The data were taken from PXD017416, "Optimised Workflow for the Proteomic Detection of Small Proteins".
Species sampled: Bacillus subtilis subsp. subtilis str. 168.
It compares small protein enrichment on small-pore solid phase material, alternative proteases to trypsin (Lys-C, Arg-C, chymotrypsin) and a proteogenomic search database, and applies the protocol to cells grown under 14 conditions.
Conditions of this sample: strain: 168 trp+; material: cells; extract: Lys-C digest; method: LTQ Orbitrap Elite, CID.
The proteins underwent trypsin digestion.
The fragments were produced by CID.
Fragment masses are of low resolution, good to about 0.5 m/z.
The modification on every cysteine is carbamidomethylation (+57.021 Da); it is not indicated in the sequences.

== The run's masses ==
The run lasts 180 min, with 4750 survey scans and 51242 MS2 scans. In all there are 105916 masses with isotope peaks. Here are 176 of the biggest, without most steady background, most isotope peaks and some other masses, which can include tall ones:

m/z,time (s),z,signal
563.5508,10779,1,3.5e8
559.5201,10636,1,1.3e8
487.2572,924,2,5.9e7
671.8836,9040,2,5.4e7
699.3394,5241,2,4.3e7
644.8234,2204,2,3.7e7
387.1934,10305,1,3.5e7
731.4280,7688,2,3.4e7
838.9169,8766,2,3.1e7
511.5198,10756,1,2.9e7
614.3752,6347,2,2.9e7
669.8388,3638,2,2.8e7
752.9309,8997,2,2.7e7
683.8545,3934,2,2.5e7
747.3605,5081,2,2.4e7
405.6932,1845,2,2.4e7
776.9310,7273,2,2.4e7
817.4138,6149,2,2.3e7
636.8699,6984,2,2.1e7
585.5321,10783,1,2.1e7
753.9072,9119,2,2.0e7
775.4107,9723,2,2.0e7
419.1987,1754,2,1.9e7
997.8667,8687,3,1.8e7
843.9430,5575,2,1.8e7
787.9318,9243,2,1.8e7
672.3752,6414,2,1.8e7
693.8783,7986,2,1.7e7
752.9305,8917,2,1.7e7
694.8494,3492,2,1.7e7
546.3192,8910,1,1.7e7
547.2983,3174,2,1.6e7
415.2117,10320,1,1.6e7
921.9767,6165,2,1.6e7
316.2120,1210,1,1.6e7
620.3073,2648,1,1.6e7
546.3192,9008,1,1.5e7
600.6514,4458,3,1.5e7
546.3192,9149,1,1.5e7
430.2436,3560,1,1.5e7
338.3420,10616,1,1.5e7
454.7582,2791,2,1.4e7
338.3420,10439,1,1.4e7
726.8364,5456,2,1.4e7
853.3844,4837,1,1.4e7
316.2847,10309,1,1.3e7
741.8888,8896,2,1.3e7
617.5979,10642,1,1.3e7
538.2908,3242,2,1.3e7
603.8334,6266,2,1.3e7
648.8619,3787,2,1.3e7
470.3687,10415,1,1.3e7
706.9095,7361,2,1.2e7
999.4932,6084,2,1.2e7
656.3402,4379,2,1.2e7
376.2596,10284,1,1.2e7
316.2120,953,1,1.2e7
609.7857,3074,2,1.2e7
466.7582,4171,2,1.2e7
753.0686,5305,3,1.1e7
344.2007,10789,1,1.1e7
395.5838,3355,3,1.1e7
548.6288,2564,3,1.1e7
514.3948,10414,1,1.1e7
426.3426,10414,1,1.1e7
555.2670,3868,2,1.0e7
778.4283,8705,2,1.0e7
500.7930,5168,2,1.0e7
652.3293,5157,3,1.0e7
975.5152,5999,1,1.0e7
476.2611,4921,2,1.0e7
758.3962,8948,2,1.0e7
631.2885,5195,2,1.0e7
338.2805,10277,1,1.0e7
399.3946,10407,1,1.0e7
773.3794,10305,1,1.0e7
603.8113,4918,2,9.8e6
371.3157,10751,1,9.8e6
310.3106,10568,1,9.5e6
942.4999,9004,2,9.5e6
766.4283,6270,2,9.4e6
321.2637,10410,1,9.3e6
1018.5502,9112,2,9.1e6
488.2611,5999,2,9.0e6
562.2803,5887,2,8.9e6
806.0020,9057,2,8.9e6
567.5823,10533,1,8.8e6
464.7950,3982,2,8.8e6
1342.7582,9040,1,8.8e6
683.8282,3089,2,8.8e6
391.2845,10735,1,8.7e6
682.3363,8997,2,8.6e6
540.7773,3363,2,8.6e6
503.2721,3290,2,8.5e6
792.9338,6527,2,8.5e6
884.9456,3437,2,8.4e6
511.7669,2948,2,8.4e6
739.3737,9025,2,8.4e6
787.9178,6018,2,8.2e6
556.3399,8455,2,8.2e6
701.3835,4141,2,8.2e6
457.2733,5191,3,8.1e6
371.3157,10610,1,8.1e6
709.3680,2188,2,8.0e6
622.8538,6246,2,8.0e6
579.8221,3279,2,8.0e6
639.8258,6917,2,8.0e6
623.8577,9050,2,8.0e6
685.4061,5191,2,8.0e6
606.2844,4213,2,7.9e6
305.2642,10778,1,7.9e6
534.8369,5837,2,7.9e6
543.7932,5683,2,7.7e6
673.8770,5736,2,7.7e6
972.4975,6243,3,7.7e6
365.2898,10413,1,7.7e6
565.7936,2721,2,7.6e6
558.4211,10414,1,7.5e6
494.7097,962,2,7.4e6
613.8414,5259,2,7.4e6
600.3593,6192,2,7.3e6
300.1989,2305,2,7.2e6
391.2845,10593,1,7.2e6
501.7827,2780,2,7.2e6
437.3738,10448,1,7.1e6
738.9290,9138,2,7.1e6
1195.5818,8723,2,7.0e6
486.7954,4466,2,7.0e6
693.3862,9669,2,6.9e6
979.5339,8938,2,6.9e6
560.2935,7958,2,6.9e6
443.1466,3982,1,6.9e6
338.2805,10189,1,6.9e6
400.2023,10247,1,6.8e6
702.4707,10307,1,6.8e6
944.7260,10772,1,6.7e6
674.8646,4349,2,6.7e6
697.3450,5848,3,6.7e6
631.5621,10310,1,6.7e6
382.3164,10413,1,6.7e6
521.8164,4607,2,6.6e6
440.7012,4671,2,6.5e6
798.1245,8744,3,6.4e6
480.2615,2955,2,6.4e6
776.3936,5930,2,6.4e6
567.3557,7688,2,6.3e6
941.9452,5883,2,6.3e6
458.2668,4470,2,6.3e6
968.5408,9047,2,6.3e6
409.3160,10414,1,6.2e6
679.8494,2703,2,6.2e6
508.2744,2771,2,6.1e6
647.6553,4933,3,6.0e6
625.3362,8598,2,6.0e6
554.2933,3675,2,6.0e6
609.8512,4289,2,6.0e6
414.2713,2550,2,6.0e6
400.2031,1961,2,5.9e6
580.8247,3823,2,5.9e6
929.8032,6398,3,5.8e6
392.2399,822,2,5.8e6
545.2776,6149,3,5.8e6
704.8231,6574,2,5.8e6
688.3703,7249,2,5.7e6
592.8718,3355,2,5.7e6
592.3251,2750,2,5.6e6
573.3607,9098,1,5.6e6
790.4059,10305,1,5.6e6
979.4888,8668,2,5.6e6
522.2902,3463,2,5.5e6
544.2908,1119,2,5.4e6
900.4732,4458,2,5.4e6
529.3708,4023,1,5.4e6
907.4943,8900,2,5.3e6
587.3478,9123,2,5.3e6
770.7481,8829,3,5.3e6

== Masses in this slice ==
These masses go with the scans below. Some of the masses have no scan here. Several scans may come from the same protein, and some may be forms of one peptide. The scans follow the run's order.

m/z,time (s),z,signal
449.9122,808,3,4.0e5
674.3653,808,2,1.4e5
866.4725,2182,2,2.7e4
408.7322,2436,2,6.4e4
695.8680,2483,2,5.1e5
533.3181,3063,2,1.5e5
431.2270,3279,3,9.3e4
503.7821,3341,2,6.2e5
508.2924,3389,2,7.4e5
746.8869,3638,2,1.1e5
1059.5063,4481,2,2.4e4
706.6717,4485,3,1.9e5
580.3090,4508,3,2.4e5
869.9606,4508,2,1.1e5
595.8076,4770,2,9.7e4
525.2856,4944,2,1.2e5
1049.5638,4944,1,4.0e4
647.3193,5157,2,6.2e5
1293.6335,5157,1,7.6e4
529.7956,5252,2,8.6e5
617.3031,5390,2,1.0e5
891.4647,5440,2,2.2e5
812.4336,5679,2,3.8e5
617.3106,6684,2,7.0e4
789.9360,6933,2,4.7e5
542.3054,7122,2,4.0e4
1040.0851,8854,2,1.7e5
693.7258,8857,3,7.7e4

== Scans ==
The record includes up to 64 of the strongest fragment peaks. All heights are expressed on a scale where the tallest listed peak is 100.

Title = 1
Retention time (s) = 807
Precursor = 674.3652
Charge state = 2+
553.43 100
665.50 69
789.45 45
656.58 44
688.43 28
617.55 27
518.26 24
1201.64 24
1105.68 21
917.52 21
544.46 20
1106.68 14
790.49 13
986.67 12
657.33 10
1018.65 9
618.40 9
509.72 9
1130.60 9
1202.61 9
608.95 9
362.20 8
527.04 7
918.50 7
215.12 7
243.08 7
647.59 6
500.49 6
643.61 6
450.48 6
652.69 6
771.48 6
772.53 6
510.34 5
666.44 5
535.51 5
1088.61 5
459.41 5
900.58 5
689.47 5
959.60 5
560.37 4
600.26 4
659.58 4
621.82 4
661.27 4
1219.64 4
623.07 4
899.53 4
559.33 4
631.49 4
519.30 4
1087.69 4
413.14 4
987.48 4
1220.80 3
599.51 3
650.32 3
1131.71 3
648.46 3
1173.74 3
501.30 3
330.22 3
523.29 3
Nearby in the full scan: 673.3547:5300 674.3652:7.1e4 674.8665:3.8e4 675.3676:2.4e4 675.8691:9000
Annotated peaks:
* 362.20 = y4
* 518.26 = y5
* 688.43 = y7
* 789.45 = y8
* 917.52 = y9
* 459.41 = y9^2
* 1018.65 = y10
* 509.72 = y10^2
* 1105.68 = y11
* 553.43 = y11^2
* 243.08 = b2
* 330.22 = b3
* 559.33 = b5
* 986.67 = b9
* 1130.60 = b11
* 1201.64 = b12
* 771.48 = y8-H2O
* 899.53 = y9-H2O
* 900.58 = y9-NH3
* 1087.69 = y11-H2O
* 1088.61 = y11-NH3
* 544.46 = y11-H2O^2
* 608.95 = y12-H2O^2
* 413.14 = b4-H2O
* 215.12 = a2
* 617.55 = y6 or y12^2
* 665.50 = p-H2O^2
* 519.30 = y5+i
* 689.47 = y7+i
* 790.49 = y8+i
* 918.50 = y9+i
* 987.48 = b9+i
* 1106.68 = y11+i
* 1131.71 = b11+i
* 1202.61 = b12+i
Proposed sequence: LESTQTAVRGSAK - 0.99

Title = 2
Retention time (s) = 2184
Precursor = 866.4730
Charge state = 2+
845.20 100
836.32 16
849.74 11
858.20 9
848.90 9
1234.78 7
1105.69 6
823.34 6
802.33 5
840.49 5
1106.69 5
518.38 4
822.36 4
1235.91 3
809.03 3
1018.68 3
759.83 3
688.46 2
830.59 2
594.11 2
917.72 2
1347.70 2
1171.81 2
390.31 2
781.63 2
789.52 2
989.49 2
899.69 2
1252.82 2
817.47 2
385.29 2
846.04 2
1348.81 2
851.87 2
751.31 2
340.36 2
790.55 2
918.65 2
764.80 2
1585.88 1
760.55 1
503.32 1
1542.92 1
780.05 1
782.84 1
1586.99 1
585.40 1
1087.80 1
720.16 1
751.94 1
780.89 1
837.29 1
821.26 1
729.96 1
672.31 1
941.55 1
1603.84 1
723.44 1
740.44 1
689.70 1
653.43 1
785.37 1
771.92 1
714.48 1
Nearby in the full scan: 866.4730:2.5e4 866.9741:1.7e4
Annotated peaks:
* 518.38 = y5
* 688.46 = y7
* 789.52 = y8
* 917.72 = y9
* 1018.68 = y10
* 1105.69 = y11
* 1234.78 = y12
* 1347.70 = y13
* 918.65 = y9+i
* 1106.69 = y11+i
* 1235.91 = y12+i
* 1348.81 = y13+i
Proposed sequence: (+43.01)-VNKLESTQTAVRGSAK - 0.25; else VNK(+43.01)LESTQTAVRGSAK - 0.15

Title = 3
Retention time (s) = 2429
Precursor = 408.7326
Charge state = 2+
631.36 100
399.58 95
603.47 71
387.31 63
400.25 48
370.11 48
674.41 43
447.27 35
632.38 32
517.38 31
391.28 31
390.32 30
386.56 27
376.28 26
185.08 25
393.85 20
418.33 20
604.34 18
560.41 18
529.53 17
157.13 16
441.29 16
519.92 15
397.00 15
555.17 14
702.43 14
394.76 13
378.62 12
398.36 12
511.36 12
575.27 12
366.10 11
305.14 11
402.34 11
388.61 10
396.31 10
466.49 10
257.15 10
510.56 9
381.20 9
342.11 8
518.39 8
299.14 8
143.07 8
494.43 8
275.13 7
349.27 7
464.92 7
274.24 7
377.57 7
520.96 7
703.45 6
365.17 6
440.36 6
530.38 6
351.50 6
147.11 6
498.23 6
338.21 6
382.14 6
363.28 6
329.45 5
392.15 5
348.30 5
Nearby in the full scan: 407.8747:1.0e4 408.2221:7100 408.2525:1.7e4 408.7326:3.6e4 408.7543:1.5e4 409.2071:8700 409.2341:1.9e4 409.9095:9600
Annotated peaks:
* 147.11 = y1
* 275.13 = y2
* 376.28 = y3
* 447.27 = y4
* 560.41 = y5
* 674.41 = y6
* 143.07 = b1
* 257.15 = b2
* 370.11 = b3
* 441.29 = b4
* 399.58 = p-H2O^2
Proposed sequence: (+43.01)-VNIATQK - 0.90

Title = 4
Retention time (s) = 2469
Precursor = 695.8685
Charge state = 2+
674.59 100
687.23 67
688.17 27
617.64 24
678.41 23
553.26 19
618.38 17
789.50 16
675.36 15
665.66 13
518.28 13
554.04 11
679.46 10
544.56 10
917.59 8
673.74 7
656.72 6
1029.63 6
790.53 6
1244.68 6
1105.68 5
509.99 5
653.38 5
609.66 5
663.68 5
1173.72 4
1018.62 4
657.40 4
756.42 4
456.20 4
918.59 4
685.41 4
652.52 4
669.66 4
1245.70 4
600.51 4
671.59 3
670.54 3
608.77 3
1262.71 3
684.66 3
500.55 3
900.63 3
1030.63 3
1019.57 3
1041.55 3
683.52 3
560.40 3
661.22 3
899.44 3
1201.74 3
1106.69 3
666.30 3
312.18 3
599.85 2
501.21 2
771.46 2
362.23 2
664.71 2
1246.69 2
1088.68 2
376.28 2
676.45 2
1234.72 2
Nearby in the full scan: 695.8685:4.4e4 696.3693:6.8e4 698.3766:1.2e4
Against scan 1, this peptide measures about 43.01 Da heavier. The peaks in common include scan 1's y4, y5, y8, y9, y10, y10^2, y11 and y11^2. Moved by the same mass: scan 1's b9 to 1029.63, b11 to 1173.72, b12 to 1244.68.
Annotated peaks:
* 362.23 = y4
* 518.28 = y5
* 789.50 = y8
* 917.59 = y9
* 1018.62 = y10
* 509.99 = y10^2
* 1105.68 = y11
* 553.26 = y11^2
* 1234.72 = y12
* 1029.63 = b9
* 1173.72 = b11
* 1244.68 = b12
* 771.46 = y8-H2O
* 900.63 = y9-NH3
* 1088.68 = y11-NH3
* 544.56 = y11-H2O^2
* 456.20 = b4-H2O
* 685.41 = b6-H2O
* 756.42 = b7-H2O
* 687.23 = p-H2O^2
* 790.53 = y8+i
* 918.59 = y9+i
* 1019.57 = y10+i
* 1030.63 = b9+i
* 1106.69 = y11+i
* 1245.70 = b12+i
Proposed sequence: (+43.01)-LESTQTAVRGSAK - 0.85

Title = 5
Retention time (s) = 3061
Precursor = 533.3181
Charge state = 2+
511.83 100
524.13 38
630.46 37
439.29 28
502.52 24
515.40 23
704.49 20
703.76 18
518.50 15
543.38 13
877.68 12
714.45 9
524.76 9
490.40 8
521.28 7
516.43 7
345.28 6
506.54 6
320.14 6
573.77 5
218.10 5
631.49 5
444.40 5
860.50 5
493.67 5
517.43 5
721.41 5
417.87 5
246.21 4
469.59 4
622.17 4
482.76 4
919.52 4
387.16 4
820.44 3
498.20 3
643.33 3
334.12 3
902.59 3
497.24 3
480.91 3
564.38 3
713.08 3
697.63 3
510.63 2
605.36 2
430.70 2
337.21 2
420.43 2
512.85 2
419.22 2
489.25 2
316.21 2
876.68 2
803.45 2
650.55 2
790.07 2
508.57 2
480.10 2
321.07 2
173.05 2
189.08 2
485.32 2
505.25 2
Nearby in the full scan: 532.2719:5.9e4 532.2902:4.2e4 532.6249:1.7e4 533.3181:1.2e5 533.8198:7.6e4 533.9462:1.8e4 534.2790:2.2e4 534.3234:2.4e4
Annotated peaks:
* 246.21 = y2
* 345.28 = y3
* 444.40 = y4
* 543.38 = y5
* 714.45 = y6
* 877.68 = y7
* 439.29 = y7^2
* 189.08 = b2
* 721.41 = b6
* 820.44 = b7
* 919.52 = b8
* 860.50 = y7-NH3
* 334.12 = b3-H2O
* 505.25 = b4-H2O
* 605.36 = b5-NH3
* 704.49 = b6-NH3
* 803.45 = b7-NH3
* 902.59 = b8-NH3
* 524.13 = p-H2O^2
Proposed sequence: TSYK(+43.01)VVVVK - 0.90

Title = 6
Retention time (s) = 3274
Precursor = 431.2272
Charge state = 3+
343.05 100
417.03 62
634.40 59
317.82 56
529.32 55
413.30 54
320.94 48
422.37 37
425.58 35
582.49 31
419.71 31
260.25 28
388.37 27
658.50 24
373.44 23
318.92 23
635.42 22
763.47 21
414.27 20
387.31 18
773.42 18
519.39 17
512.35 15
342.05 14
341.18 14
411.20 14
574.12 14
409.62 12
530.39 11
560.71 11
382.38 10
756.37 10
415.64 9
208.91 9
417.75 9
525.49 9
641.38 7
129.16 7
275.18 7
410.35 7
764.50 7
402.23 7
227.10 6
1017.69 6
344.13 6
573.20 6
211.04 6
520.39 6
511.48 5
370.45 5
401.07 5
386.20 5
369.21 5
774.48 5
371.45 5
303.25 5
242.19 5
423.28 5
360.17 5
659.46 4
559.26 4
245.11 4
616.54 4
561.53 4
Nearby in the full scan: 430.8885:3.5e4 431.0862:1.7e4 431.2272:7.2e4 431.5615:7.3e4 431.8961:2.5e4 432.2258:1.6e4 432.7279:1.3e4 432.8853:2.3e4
Annotated peaks:
* 275.18 = y2
* 388.37 = y3
* 519.39 = y4
* 260.25 = y4^2
* 634.40 = y5
* 317.82 = y5^2
* 763.47 = y6
* 382.38 = y6^2
* 529.32 = b4
* 658.50 = b5
* 773.42 = b6
* 387.31 = b6^2
* 129.16 = y1-H2O
* 373.44 = y6-H2O^2
* 512.35 = b4-NH3
* 641.38 = b5-NH3
* 320.94 = b5-H2O^2
* 756.37 = b6-NH3
* 402.23 = a3
* 425.58 = p-H2O^3
* 520.39 = y4+i
* 530.39 = b4+i
* 635.42 = y5+i
* 659.46 = b5+i
* 764.50 = y6+i
* 774.48 = b6+i
Proposed sequence: (+43.01)-RTEVEDMLKK - 0.75

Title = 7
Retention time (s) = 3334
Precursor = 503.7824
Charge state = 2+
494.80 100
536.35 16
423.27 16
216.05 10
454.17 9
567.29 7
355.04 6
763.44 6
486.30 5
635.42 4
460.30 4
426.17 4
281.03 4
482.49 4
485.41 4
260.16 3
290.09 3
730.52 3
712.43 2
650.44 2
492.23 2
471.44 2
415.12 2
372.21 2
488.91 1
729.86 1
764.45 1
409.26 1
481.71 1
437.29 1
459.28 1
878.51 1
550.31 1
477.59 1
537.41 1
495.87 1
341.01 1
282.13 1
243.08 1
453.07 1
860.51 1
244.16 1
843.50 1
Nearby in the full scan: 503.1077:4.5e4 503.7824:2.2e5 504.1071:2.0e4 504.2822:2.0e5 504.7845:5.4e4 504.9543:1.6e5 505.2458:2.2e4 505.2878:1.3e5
Annotated peaks:
* 260.16 = y2
* 423.27 = y3
* 536.35 = y4
* 635.42 = y5
* 763.44 = y6
* 355.04 = b3-NH3
* 454.17 = b4-NH3
* 567.29 = b5-NH3
* 216.05 = a2
* 494.80 = p-H2O^2
* 537.41 = y4+i
* 764.45 = y6+i
Proposed sequence: QDQVLYLK - 0.99

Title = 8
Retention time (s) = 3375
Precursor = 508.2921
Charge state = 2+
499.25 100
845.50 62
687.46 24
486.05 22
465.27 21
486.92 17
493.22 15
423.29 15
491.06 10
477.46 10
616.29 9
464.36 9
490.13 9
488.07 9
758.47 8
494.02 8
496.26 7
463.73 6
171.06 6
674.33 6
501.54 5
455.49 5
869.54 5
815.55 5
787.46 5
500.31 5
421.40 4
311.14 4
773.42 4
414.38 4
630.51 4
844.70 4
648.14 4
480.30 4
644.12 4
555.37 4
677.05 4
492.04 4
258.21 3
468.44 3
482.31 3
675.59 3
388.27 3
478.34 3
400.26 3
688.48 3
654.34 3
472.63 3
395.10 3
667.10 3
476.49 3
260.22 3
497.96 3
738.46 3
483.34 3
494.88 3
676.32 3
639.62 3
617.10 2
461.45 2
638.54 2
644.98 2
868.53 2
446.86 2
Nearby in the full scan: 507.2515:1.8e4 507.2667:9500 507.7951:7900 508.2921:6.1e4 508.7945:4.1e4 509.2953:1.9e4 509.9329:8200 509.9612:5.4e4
Annotated peaks:
* 260.22 = y2
* 388.27 = y3
* 616.29 = y5
* 687.46 = y6
* 758.47 = y7
* 845.50 = y8
* 423.29 = y8^2
* 171.06 = b2
* 258.21 = b3
* 400.26 = b5
* 869.54 = b9
* 311.14 = b4-H2O
* 738.46 = b8-H2O
* 499.25 = p-H2O^2
* 617.10 = y5+i
* 688.48 = y6+i
Proposed sequence: AVSAADLQLK - 0.70; else AVSAADIQLK - 0.30

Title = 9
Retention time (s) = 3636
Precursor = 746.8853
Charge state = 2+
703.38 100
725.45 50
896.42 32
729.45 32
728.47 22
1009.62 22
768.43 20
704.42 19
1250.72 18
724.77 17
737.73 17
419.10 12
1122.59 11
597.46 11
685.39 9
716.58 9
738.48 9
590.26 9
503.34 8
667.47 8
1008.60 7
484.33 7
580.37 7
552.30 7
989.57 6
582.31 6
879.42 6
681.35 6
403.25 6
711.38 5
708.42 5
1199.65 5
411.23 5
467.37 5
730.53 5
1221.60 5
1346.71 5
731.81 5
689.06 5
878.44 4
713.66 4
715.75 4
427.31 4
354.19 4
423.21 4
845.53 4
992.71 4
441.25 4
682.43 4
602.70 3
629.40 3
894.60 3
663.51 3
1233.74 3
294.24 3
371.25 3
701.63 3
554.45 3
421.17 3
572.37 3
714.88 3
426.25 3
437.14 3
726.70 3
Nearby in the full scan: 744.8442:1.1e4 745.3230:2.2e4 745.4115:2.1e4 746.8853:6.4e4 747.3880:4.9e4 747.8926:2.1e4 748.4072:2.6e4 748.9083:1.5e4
Annotated peaks:
* 294.24 = y2
* 423.21 = y3
* 552.30 = y4
* 681.35 = y5
* 768.43 = y6
* 896.42 = y7
* 1009.62 = y8
* 1122.59 = y9
* 1250.72 = y10
* 711.38 = y11^2
* 371.25 = b3
* 484.33 = b4
* 597.46 = b5
* 725.45 = b6
* 1199.65 = b10
* 1346.71 = b11
* 878.44 = y7-H2O
* 879.42 = y7-NH3
* 354.19 = b3-NH3
* 467.37 = b4-NH3
* 580.37 = b5-NH3
* 708.42 = b6-NH3
* 737.73 = p-H2O^2
Proposed sequence: AK(+43.01)QLIQSEEEFK - 0.70; else (+43.01)-AKQLIQSEEEFK - 0.20

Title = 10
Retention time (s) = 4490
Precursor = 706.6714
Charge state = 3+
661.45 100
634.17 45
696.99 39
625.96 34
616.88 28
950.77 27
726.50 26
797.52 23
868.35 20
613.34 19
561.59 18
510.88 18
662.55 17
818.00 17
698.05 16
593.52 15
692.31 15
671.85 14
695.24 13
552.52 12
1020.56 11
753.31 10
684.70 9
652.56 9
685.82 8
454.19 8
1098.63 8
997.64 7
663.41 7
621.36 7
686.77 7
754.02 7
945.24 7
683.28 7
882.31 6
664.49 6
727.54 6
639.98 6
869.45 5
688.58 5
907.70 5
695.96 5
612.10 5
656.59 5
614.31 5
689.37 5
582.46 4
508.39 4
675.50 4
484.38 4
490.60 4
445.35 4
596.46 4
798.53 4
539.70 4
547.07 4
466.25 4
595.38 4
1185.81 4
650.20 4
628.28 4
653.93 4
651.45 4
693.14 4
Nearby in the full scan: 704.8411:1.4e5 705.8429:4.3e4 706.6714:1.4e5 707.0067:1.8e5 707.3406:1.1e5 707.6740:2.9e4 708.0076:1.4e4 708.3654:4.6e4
Annotated peaks:
* 484.38 = y4
* 613.34 = y5
* 726.50 = y6
* 797.52 = y7
* 997.64 = y9
* 1098.63 = y10
* 945.24 = y17^2
* 692.31 = b5
* 454.19 = b7^2
* 1020.56 = b8
* 510.88 = b8^2
* 561.59 = b9^2
* 625.96 = b10^2
* 661.45 = b11^2
* 696.99 = b12^2
* 753.31 = b13^2
* 818.00 = b14^2
* 950.77 = b16^2
* 634.17 = b16^3
* 671.85 = b17^3
* 595.38 = y5-H2O
* 552.52 = b9-H2O^2
* 616.88 = b10-H2O^2
* 652.56 = b11-H2O^2
* 614.31 = y5+i
* 693.14 = b5+i
* 727.54 = y6+i
* 798.53 = y7+i
Proposed sequence: (+43.01)-WHTSHSQITEAAIEQHLS - 0.85

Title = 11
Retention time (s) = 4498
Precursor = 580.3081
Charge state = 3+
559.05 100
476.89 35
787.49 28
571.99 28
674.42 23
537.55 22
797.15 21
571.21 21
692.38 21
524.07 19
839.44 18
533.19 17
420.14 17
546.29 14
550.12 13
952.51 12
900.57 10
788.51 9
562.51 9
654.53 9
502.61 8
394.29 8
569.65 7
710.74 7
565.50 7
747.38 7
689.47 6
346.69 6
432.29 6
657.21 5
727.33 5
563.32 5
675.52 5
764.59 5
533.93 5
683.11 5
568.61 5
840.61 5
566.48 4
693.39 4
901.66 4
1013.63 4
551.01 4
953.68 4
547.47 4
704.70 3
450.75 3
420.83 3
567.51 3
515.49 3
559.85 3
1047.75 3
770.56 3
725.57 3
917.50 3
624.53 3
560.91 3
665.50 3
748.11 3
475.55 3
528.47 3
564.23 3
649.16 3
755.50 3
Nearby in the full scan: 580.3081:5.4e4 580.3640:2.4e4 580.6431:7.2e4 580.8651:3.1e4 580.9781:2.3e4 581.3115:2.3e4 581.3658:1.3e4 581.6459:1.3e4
Annotated peaks:
* 432.29 = y4
* 546.29 = y5
* 674.42 = y6
* 787.49 = y7
* 394.29 = y7^2
* 900.57 = y8
* 692.38 = b6
* 839.44 = b7
* 420.14 = b7^2
* 952.51 = b8
* 476.89 = b8^2
* 533.19 = b9^2
* 654.53 = b11^2
* 747.38 = b13^2
* 797.15 = b14^2
* 571.99 = y10-H2O^2
* 547.47 = y5+i
* 675.52 = y6+i
* 788.51 = y7+i
* 840.61 = b7+i
* 901.66 = y8+i
* 953.68 = b8+i
Proposed sequence: HESPQIFIIQNGEVK - 0.99

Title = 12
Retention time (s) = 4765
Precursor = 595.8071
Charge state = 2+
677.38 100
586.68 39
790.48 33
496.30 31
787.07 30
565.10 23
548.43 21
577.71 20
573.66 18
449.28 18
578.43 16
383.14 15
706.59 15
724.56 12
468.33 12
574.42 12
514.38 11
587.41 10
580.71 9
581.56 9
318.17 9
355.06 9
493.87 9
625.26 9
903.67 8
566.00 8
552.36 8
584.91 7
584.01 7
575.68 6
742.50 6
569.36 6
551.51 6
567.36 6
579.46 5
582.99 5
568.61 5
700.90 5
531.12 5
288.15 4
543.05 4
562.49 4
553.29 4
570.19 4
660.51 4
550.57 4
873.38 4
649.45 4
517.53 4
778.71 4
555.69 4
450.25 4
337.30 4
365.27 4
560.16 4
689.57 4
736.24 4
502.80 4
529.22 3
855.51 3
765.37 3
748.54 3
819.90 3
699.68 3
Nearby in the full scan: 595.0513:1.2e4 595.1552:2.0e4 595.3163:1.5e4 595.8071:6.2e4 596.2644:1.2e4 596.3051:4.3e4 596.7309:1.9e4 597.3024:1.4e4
Annotated peaks:
* 318.17 = y3
* 449.28 = y4
* 548.43 = y5
* 677.38 = y6
* 790.48 = y7
* 903.67 = y8
* 502.80 = y9^2
* 288.15 = b3
* 514.38 = b5
* 742.50 = b7
* 493.87 = y9-H2O^2
* 496.30 = b5-H2O
* 855.51 = b8-H2O
* 586.68 = p-H2O^2
* 450.25 = y4+i
Proposed sequence: EGTLIEVMNGK - 0.99

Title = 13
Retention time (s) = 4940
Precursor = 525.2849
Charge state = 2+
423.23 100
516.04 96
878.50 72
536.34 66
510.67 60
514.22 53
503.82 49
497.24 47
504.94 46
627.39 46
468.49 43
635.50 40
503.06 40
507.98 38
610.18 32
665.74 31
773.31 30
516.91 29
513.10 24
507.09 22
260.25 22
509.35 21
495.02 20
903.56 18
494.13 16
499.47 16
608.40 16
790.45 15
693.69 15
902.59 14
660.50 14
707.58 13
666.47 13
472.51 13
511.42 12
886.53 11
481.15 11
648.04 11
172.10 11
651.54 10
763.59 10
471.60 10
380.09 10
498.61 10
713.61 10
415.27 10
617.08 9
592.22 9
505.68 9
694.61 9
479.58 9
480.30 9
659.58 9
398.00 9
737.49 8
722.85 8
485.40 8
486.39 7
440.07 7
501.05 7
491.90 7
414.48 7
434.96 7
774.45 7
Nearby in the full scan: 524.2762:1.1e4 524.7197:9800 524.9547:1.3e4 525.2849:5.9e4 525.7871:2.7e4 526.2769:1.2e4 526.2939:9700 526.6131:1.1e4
Relative to scan 7, the neutral mass is about 43.00 Da heavier. Shared peaks include that scan's y2, y3, y4, y5 and y6.
Annotated peaks:
* 260.25 = y2
* 423.23 = y3
* 536.34 = y4
* 635.50 = y5
* 763.59 = y6
* 878.50 = y7
* 440.07 = y7^2
* 172.10 = b1
* 415.27 = b3
* 514.22 = b4
* 627.39 = b5
* 790.45 = b6
* 903.56 = b7
* 497.24 = b4-NH3
* 886.53 = b7-NH3
* 516.04 = p-H2O^2
Proposed sequence: (+43.01)-QDQVLYLK - 0.90

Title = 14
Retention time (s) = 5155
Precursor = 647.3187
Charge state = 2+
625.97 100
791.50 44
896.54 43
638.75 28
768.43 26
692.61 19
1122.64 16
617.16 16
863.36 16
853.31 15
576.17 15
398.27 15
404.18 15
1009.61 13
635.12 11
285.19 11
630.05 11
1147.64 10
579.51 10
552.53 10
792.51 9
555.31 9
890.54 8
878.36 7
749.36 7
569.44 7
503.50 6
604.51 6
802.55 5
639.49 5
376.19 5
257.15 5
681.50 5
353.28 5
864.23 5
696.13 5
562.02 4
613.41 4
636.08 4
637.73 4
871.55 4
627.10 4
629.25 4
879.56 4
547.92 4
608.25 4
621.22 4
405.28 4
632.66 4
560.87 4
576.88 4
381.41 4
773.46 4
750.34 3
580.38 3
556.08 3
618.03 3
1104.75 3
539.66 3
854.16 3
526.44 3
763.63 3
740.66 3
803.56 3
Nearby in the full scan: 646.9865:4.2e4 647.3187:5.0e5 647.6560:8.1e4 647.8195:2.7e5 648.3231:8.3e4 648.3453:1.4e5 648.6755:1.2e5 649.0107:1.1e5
Annotated peaks:
* 552.53 = y4
* 681.50 = y5
* 768.43 = y6
* 896.54 = y7
* 1009.61 = y8
* 1122.64 = y9
* 562.02 = y9^2
* 285.19 = b2
* 398.27 = b3
* 526.44 = b4
* 613.41 = b5
* 871.55 = b7
* 1147.64 = b9
* 381.41 = b3-NH3
Proposed sequence: (+43.01)-QLIQSEEEFK - 0.90

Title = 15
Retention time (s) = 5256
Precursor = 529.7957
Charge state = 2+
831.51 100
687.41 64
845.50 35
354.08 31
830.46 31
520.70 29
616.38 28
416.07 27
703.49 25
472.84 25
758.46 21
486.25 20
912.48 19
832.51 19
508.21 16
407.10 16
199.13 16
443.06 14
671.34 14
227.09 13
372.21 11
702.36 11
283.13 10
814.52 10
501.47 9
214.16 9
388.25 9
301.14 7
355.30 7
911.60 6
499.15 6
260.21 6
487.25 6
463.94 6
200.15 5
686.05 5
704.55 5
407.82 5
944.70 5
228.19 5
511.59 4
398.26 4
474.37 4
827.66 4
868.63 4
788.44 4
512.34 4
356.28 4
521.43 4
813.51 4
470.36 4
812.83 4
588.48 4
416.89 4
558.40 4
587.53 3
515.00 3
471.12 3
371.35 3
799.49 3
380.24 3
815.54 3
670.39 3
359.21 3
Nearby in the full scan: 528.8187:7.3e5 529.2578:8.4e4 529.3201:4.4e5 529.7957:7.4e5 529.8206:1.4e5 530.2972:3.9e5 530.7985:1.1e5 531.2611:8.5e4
Annotated peaks:
* 260.21 = y2
* 388.25 = y3
* 501.47 = y4
* 616.38 = y5
* 687.41 = y6
* 758.46 = y7
* 845.50 = y8
* 944.70 = y9
* 472.84 = y9^2
* 214.16 = b2
* 301.14 = b3
* 372.21 = b4
* 558.40 = b6
* 671.34 = b7
* 799.49 = b8
* 912.48 = b9
* 670.39 = y6-NH3
* 283.13 = b3-H2O
* 354.08 = b4-H2O
* 520.70 = p-H2O^2
Proposed sequence: (+43.01)-AVSAADLQLK - 0.55; else (+43.01)-AVSAADIQLK - 0.30

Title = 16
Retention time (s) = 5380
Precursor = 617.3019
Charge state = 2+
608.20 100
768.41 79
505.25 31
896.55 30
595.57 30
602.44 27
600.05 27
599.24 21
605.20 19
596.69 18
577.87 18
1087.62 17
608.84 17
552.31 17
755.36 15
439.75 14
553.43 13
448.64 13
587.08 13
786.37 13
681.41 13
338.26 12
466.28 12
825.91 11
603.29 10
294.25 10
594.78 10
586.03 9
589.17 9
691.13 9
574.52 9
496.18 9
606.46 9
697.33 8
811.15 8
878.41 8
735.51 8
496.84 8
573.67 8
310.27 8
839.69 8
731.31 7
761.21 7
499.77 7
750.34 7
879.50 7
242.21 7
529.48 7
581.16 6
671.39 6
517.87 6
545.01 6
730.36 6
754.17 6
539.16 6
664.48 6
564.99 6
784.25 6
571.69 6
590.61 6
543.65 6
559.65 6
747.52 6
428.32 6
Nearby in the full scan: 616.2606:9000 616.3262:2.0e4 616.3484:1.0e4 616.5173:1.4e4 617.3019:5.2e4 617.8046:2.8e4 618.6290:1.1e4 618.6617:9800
Relative to scan 14, this peptide measures about 60.03 Da lighter. Recurring here: that scan's y4, y5, y6 and y7. Shifted by that mass: that scan's b3 to 338.26, b4 to 466.28, b9 to 1087.62.
Annotated peaks:
* 294.25 = y2
* 552.31 = y4
* 681.41 = y5
* 768.41 = y6
* 896.55 = y7
* 505.25 = y8^2
* 338.26 = b3
* 466.28 = b4
* 1087.62 = b9
* 750.34 = y6-H2O
* 310.27 = a3
* 608.20 = p-H2O^2
Proposed sequence: (-17.03)-QLIQSEEEFK - 0.99

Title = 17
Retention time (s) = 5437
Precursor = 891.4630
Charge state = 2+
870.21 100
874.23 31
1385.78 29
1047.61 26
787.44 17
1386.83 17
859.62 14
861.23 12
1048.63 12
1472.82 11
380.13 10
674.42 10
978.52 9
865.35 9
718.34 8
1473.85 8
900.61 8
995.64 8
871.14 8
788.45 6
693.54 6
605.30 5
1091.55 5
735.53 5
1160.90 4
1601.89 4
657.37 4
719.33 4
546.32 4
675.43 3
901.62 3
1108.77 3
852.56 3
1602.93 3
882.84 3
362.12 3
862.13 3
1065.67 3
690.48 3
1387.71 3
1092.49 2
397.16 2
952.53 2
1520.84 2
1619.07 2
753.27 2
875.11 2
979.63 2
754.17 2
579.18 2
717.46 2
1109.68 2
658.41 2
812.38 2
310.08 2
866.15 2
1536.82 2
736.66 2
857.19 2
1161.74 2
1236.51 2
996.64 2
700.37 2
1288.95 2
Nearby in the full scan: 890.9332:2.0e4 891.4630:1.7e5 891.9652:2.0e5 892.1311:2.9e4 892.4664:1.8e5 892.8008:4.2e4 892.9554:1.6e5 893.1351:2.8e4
Against scan 11, the neutral mass is about 43.01 Da heavier. The peaks in common include scan 11's y5, y6, y7 and y8. Moved by the same mass: scan 11's b6 to 735.53, b8 to 995.64.
Annotated peaks:
* 546.32 = y5
* 674.42 = y6
* 787.44 = y7
* 900.61 = y8
* 1047.61 = y9
* 1160.90 = y10
* 1385.78 = y12
* 693.54 = y12^2
* 1472.82 = y13
* 1601.89 = y14
* 397.16 = b3
* 735.53 = b6
* 995.64 = b8
* 1108.77 = b9
* 1536.82 = b13
* 657.37 = y6-NH3
* 380.13 = b3-NH3
* 605.30 = b5-NH3
* 717.46 = b6-H2O
* 718.34 = b6-NH3
* 865.35 = b7-NH3
* 978.52 = b8-NH3
* 1091.55 = b9-NH3
* 658.41 = y6-NH3+i
* 675.43 = y6+i
* 719.33 = b6-NH3+i
* 736.66 = b6+i
* 788.45 = y7+i
* 901.62 = y8+i
* 979.63 = b8-NH3+i
* 996.64 = b8+i
* 1048.63 = y9+i
* 1092.49 = b9-NH3+i
* 1109.68 = b9+i
* 1161.74 = y10+i
* 1386.83 = y12+i
* 1473.85 = y13+i
* 1602.93 = y14+i
Proposed sequence: (+43.01)-HESPQIFIIQNGEVK - 0.85

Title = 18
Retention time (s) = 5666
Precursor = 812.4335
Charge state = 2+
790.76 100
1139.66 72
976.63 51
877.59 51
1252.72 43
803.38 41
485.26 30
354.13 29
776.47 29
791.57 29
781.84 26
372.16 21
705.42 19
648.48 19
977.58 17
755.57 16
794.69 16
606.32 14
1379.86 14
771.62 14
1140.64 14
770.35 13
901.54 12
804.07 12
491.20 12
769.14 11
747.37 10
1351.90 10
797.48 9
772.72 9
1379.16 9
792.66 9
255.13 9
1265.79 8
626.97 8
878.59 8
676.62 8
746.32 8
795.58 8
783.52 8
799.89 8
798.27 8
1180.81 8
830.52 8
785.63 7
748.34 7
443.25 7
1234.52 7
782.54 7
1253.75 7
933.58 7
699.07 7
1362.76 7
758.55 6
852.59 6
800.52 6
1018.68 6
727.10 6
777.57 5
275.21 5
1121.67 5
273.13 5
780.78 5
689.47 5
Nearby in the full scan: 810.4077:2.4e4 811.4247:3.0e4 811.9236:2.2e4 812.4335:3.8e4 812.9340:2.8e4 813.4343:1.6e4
Annotated peaks:
* 275.21 = y2
* 491.20 = y4
* 606.32 = y5
* 705.42 = y6
* 776.47 = y7
* 877.59 = y8
* 976.63 = y9
* 1139.66 = y10
* 1252.72 = y11
* 626.97 = y11^2
* 1351.90 = y12
* 676.62 = y12^2
* 727.10 = y13^2
* 755.57 = y14^2
* 273.13 = b3
* 372.16 = b4
* 485.26 = b5
* 648.48 = b6
* 747.37 = b7
* 1018.68 = b10
* 758.55 = y7-H2O
* 1121.67 = y10-H2O
* 255.13 = b3-H2O
* 354.13 = b4-H2O
* 830.52 = b8-H2O
* 901.54 = b9-H2O
* 803.38 = p-H2O^2
* 777.57 = y7+i
* 878.59 = y8+i
* 977.58 = y9+i
* 1140.64 = y10+i
* 1253.75 = y11+i
Proposed sequence: (+43.01)-AGTVLYVTAVDTDKK - 0.85

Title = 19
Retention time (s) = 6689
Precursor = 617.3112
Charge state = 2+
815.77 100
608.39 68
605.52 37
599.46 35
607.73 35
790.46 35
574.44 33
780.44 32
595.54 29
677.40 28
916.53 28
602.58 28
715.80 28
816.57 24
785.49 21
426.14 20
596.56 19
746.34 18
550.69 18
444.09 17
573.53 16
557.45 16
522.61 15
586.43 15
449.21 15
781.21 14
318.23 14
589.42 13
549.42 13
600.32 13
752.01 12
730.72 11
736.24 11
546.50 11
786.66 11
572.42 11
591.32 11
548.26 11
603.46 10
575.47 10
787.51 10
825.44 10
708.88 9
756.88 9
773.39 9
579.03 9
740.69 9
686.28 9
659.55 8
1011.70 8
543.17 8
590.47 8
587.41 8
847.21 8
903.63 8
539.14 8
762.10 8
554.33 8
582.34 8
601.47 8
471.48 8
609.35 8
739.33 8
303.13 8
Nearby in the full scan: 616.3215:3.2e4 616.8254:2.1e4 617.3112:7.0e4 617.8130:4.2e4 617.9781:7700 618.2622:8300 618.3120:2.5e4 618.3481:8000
Compared with scan 12, this peptide measures about 43.01 Da heavier. The peaks in common include scan 12's y3, y4, y5, y6, y7 and y8. Shifted by that mass: scan 12's b5 to 557.45, b7 to 785.49.
Annotated peaks:
* 318.23 = y3
* 449.21 = y4
* 548.26 = y5
* 677.40 = y6
* 790.46 = y7
* 903.63 = y8
* 557.45 = b5
* 785.49 = b7
* 916.53 = b8
* 303.13 = a3
* 608.39 = p-H2O^2
* 786.66 = b7+i
Proposed sequence: (+43.01)-EGTLIEVMNGK - 0.80

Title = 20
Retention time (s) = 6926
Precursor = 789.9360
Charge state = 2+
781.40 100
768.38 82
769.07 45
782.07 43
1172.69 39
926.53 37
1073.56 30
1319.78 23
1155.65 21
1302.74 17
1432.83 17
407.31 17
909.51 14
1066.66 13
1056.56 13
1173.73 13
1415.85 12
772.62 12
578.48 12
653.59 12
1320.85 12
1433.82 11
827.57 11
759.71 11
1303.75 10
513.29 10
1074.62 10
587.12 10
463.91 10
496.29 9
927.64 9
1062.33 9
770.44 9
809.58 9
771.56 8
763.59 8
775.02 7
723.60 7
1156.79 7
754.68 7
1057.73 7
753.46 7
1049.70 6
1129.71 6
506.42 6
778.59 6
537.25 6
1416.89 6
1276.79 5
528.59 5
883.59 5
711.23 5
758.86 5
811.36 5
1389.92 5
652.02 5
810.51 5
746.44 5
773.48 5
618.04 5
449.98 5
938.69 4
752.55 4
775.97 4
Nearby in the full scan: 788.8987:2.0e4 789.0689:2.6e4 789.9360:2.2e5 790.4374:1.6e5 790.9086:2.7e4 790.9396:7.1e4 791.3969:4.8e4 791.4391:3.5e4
Annotated peaks:
* 407.31 = y3
* 506.42 = y4
* 653.59 = y5
* 752.55 = y6
* 809.58 = y7
* 938.69 = y8
* 1066.66 = y9
* 513.29 = b4
* 770.44 = b6
* 827.57 = b7
* 926.53 = b8
* 463.91 = b8^2
* 1073.56 = b9
* 1172.69 = b10
* 1319.78 = b11
* 1432.83 = b12
* 1049.70 = y9-NH3
* 496.29 = b4-NH3
* 753.46 = b6-NH3
* 909.51 = b8-NH3
* 1056.56 = b9-NH3
* 1155.65 = b10-NH3
* 1302.74 = b11-NH3
* 1415.85 = b12-NH3
* 781.40 = p-H2O^2
* 927.64 = b8+i
* 1057.73 = b9-NH3+i
* 1074.62 = b9+i
* 1156.79 = b10-NH3+i
* 1173.73 = b10+i
* 1303.75 = b11-NH3+i
* 1320.85 = b11+i
* 1416.89 = b12-NH3+i
* 1433.82 = b12+i
Proposed sequence: (+43.01)-RIAEQEGVFVFLK - 0.70

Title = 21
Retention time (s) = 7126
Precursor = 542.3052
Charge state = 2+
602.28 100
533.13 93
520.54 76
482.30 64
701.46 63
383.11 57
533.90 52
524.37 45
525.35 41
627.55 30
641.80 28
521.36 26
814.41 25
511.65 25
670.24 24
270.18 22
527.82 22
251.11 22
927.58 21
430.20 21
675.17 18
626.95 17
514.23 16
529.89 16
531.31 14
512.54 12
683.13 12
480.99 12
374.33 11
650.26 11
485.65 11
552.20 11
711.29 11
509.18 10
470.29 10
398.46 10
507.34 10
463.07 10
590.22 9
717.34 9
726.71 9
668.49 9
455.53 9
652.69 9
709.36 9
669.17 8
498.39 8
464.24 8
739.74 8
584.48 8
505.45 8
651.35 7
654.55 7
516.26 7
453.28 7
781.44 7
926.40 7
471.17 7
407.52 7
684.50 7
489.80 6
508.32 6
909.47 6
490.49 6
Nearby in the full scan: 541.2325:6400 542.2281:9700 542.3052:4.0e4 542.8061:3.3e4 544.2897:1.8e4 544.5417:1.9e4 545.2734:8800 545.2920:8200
Annotated peaks:
* 430.20 = y4
* 602.28 = y6
* 701.46 = y7
* 814.41 = y8
* 927.58 = y9
* 270.18 = b2
* 383.11 = b3
* 482.30 = b4
* 654.55 = b6
* 711.29 = b7
* 533.13 = p-H2O^2
Proposed sequence: (+43.01)-LLLVGDGPEK - 0.85

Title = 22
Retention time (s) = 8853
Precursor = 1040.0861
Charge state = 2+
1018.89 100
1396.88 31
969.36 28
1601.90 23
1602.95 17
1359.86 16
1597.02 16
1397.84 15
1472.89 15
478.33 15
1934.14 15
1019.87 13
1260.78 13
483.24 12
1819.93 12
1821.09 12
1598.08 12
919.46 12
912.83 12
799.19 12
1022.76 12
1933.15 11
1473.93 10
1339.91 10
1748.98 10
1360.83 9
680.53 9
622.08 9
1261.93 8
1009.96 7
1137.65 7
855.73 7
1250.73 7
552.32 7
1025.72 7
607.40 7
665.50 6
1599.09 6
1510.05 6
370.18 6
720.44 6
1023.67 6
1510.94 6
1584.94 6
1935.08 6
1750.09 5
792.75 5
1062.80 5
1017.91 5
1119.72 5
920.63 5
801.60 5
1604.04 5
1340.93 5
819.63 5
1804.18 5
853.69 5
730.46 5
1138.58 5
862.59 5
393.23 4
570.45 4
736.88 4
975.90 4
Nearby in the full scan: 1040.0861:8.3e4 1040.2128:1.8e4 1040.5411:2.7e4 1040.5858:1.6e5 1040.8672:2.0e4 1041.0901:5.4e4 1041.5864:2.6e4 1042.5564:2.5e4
Annotated peaks:
* 478.33 = y4
* 607.40 = y5
* 720.44 = y6
* 819.63 = y7
* 1062.80 = y9
* 1339.91 = y12
* 1396.88 = y13
* 1510.05 = y14
* 1597.02 = y15
* 799.19 = y15^2
* 855.73 = y16^2
* 912.83 = y17^2
* 969.36 = y18^2
* 370.18 = b3
* 483.24 = b4
* 570.45 = b5
* 1260.78 = b12
* 1359.86 = b13
* 680.53 = b13^2
* 1472.89 = b14
* 1601.90 = b15
* 1748.98 = b16
* 1819.93 = b17
* 1933.15 = b18
* 801.60 = y7-H2O
* 552.32 = b5-H2O
* 665.50 = b6-H2O
* 622.08 = b12-H2O^2
* 1584.94 = b15-NH3
* 1261.93 = b12+i
* 1340.93 = y12+i
* 1360.83 = b13+i
* 1397.84 = y13+i
* 1473.93 = b14+i
* 1510.94 = y14+i
* 1598.08 = y15+i
* 1602.95 = b15+i
* 1750.09 = b16+i
* 1821.09 = b17+i
* 1934.14 = b18+i
Proposed sequence: (+43.01)-VINLSLGGGYSRVLEFALK - 0.90

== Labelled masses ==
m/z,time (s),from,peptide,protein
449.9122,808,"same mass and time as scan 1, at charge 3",LESTQTAVRGSAK,wprA
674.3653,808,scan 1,LESTQTAVRGSAK,wprA
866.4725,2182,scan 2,(+43.01)-VNKLESTQTAVRGSAK (only a guess),"wprA, if the peptide is right"
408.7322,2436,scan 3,(+43.01)-VNIATQK,wprA
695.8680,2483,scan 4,(+43.01)-LESTQTAVRGSAK,wprA
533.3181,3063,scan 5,TSYK(+43.01)VVVVK,wprA
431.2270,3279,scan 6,(+43.01)-RTEVEDMLKK (uncertain),"wprA, if the peptide is right"
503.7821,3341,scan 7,QDQVLYLK,wprA
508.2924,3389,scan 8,AVSAADLQLK (I or L uncertain),wprA
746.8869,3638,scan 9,AK(+43.01)QLIQSEEEFK (site uncertain),brxC
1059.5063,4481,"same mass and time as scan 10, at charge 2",(+43.01)-WHTSHSQITEAAIEQHLS,brxC
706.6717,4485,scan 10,(+43.01)-WHTSHSQITEAAIEQHLS,brxC
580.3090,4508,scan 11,HESPQIFIIQNGEVK,brxC
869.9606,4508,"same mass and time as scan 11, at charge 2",HESPQIFIIQNGEVK,brxC
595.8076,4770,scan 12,EGTLIEVMNGK,wprA
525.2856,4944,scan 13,(+43.01)-QDQVLYLK,wprA
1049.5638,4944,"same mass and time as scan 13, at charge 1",(+43.01)-QDQVLYLK,wprA
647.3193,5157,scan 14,(+43.01)-QLIQSEEEFK,brxC
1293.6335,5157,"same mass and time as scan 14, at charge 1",(+43.01)-QLIQSEEEFK,brxC
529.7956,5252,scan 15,(+43.01)-AVSAADLQLK (I or L uncertain),wprA
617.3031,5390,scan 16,(-17.03)-QLIQSEEEFK,brxC
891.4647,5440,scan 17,(+43.01)-HESPQIFIIQNGEVK,brxC
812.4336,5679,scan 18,(+43.01)-AGTVLYVTAVDTDKK,wprA
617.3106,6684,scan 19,(+43.01)-EGTLIEVMNGK (uncertain),"wprA, if the peptide is right"
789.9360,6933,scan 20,(+43.01)-RIAEQEGVFVFLK (uncertain),"brxC, if the peptide is right"
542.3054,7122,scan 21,(+43.01)-LLLVGDGPEK,bshA
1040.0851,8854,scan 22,(+43.01)-VINLSLGGGYSRVLEFALK,wprA
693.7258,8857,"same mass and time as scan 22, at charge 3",(+43.01)-VINLSLGGGYSRVLEFALK,wprA

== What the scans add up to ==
- Scans 1, 3, 4, 5, 7, 8, 12, 13, 15, 18 and 22: 8 peptides of Cell wall-associated protease (wprA, P54423). These scans cover residues 555-573, 728-737, 741-764, 780-794, 802-810 and 869-883 of its 894 residues. Scans 2, 6 and 19 may belong here too.
- Scans 9, 10, 11, 14, 16 and 17: 4 peptides of Monothiol bacilliredoxin BrxC (brxC, P39914). These scans cover residues 2-13 and 76-108 of its 108 residues. Scan 20 may belong here too.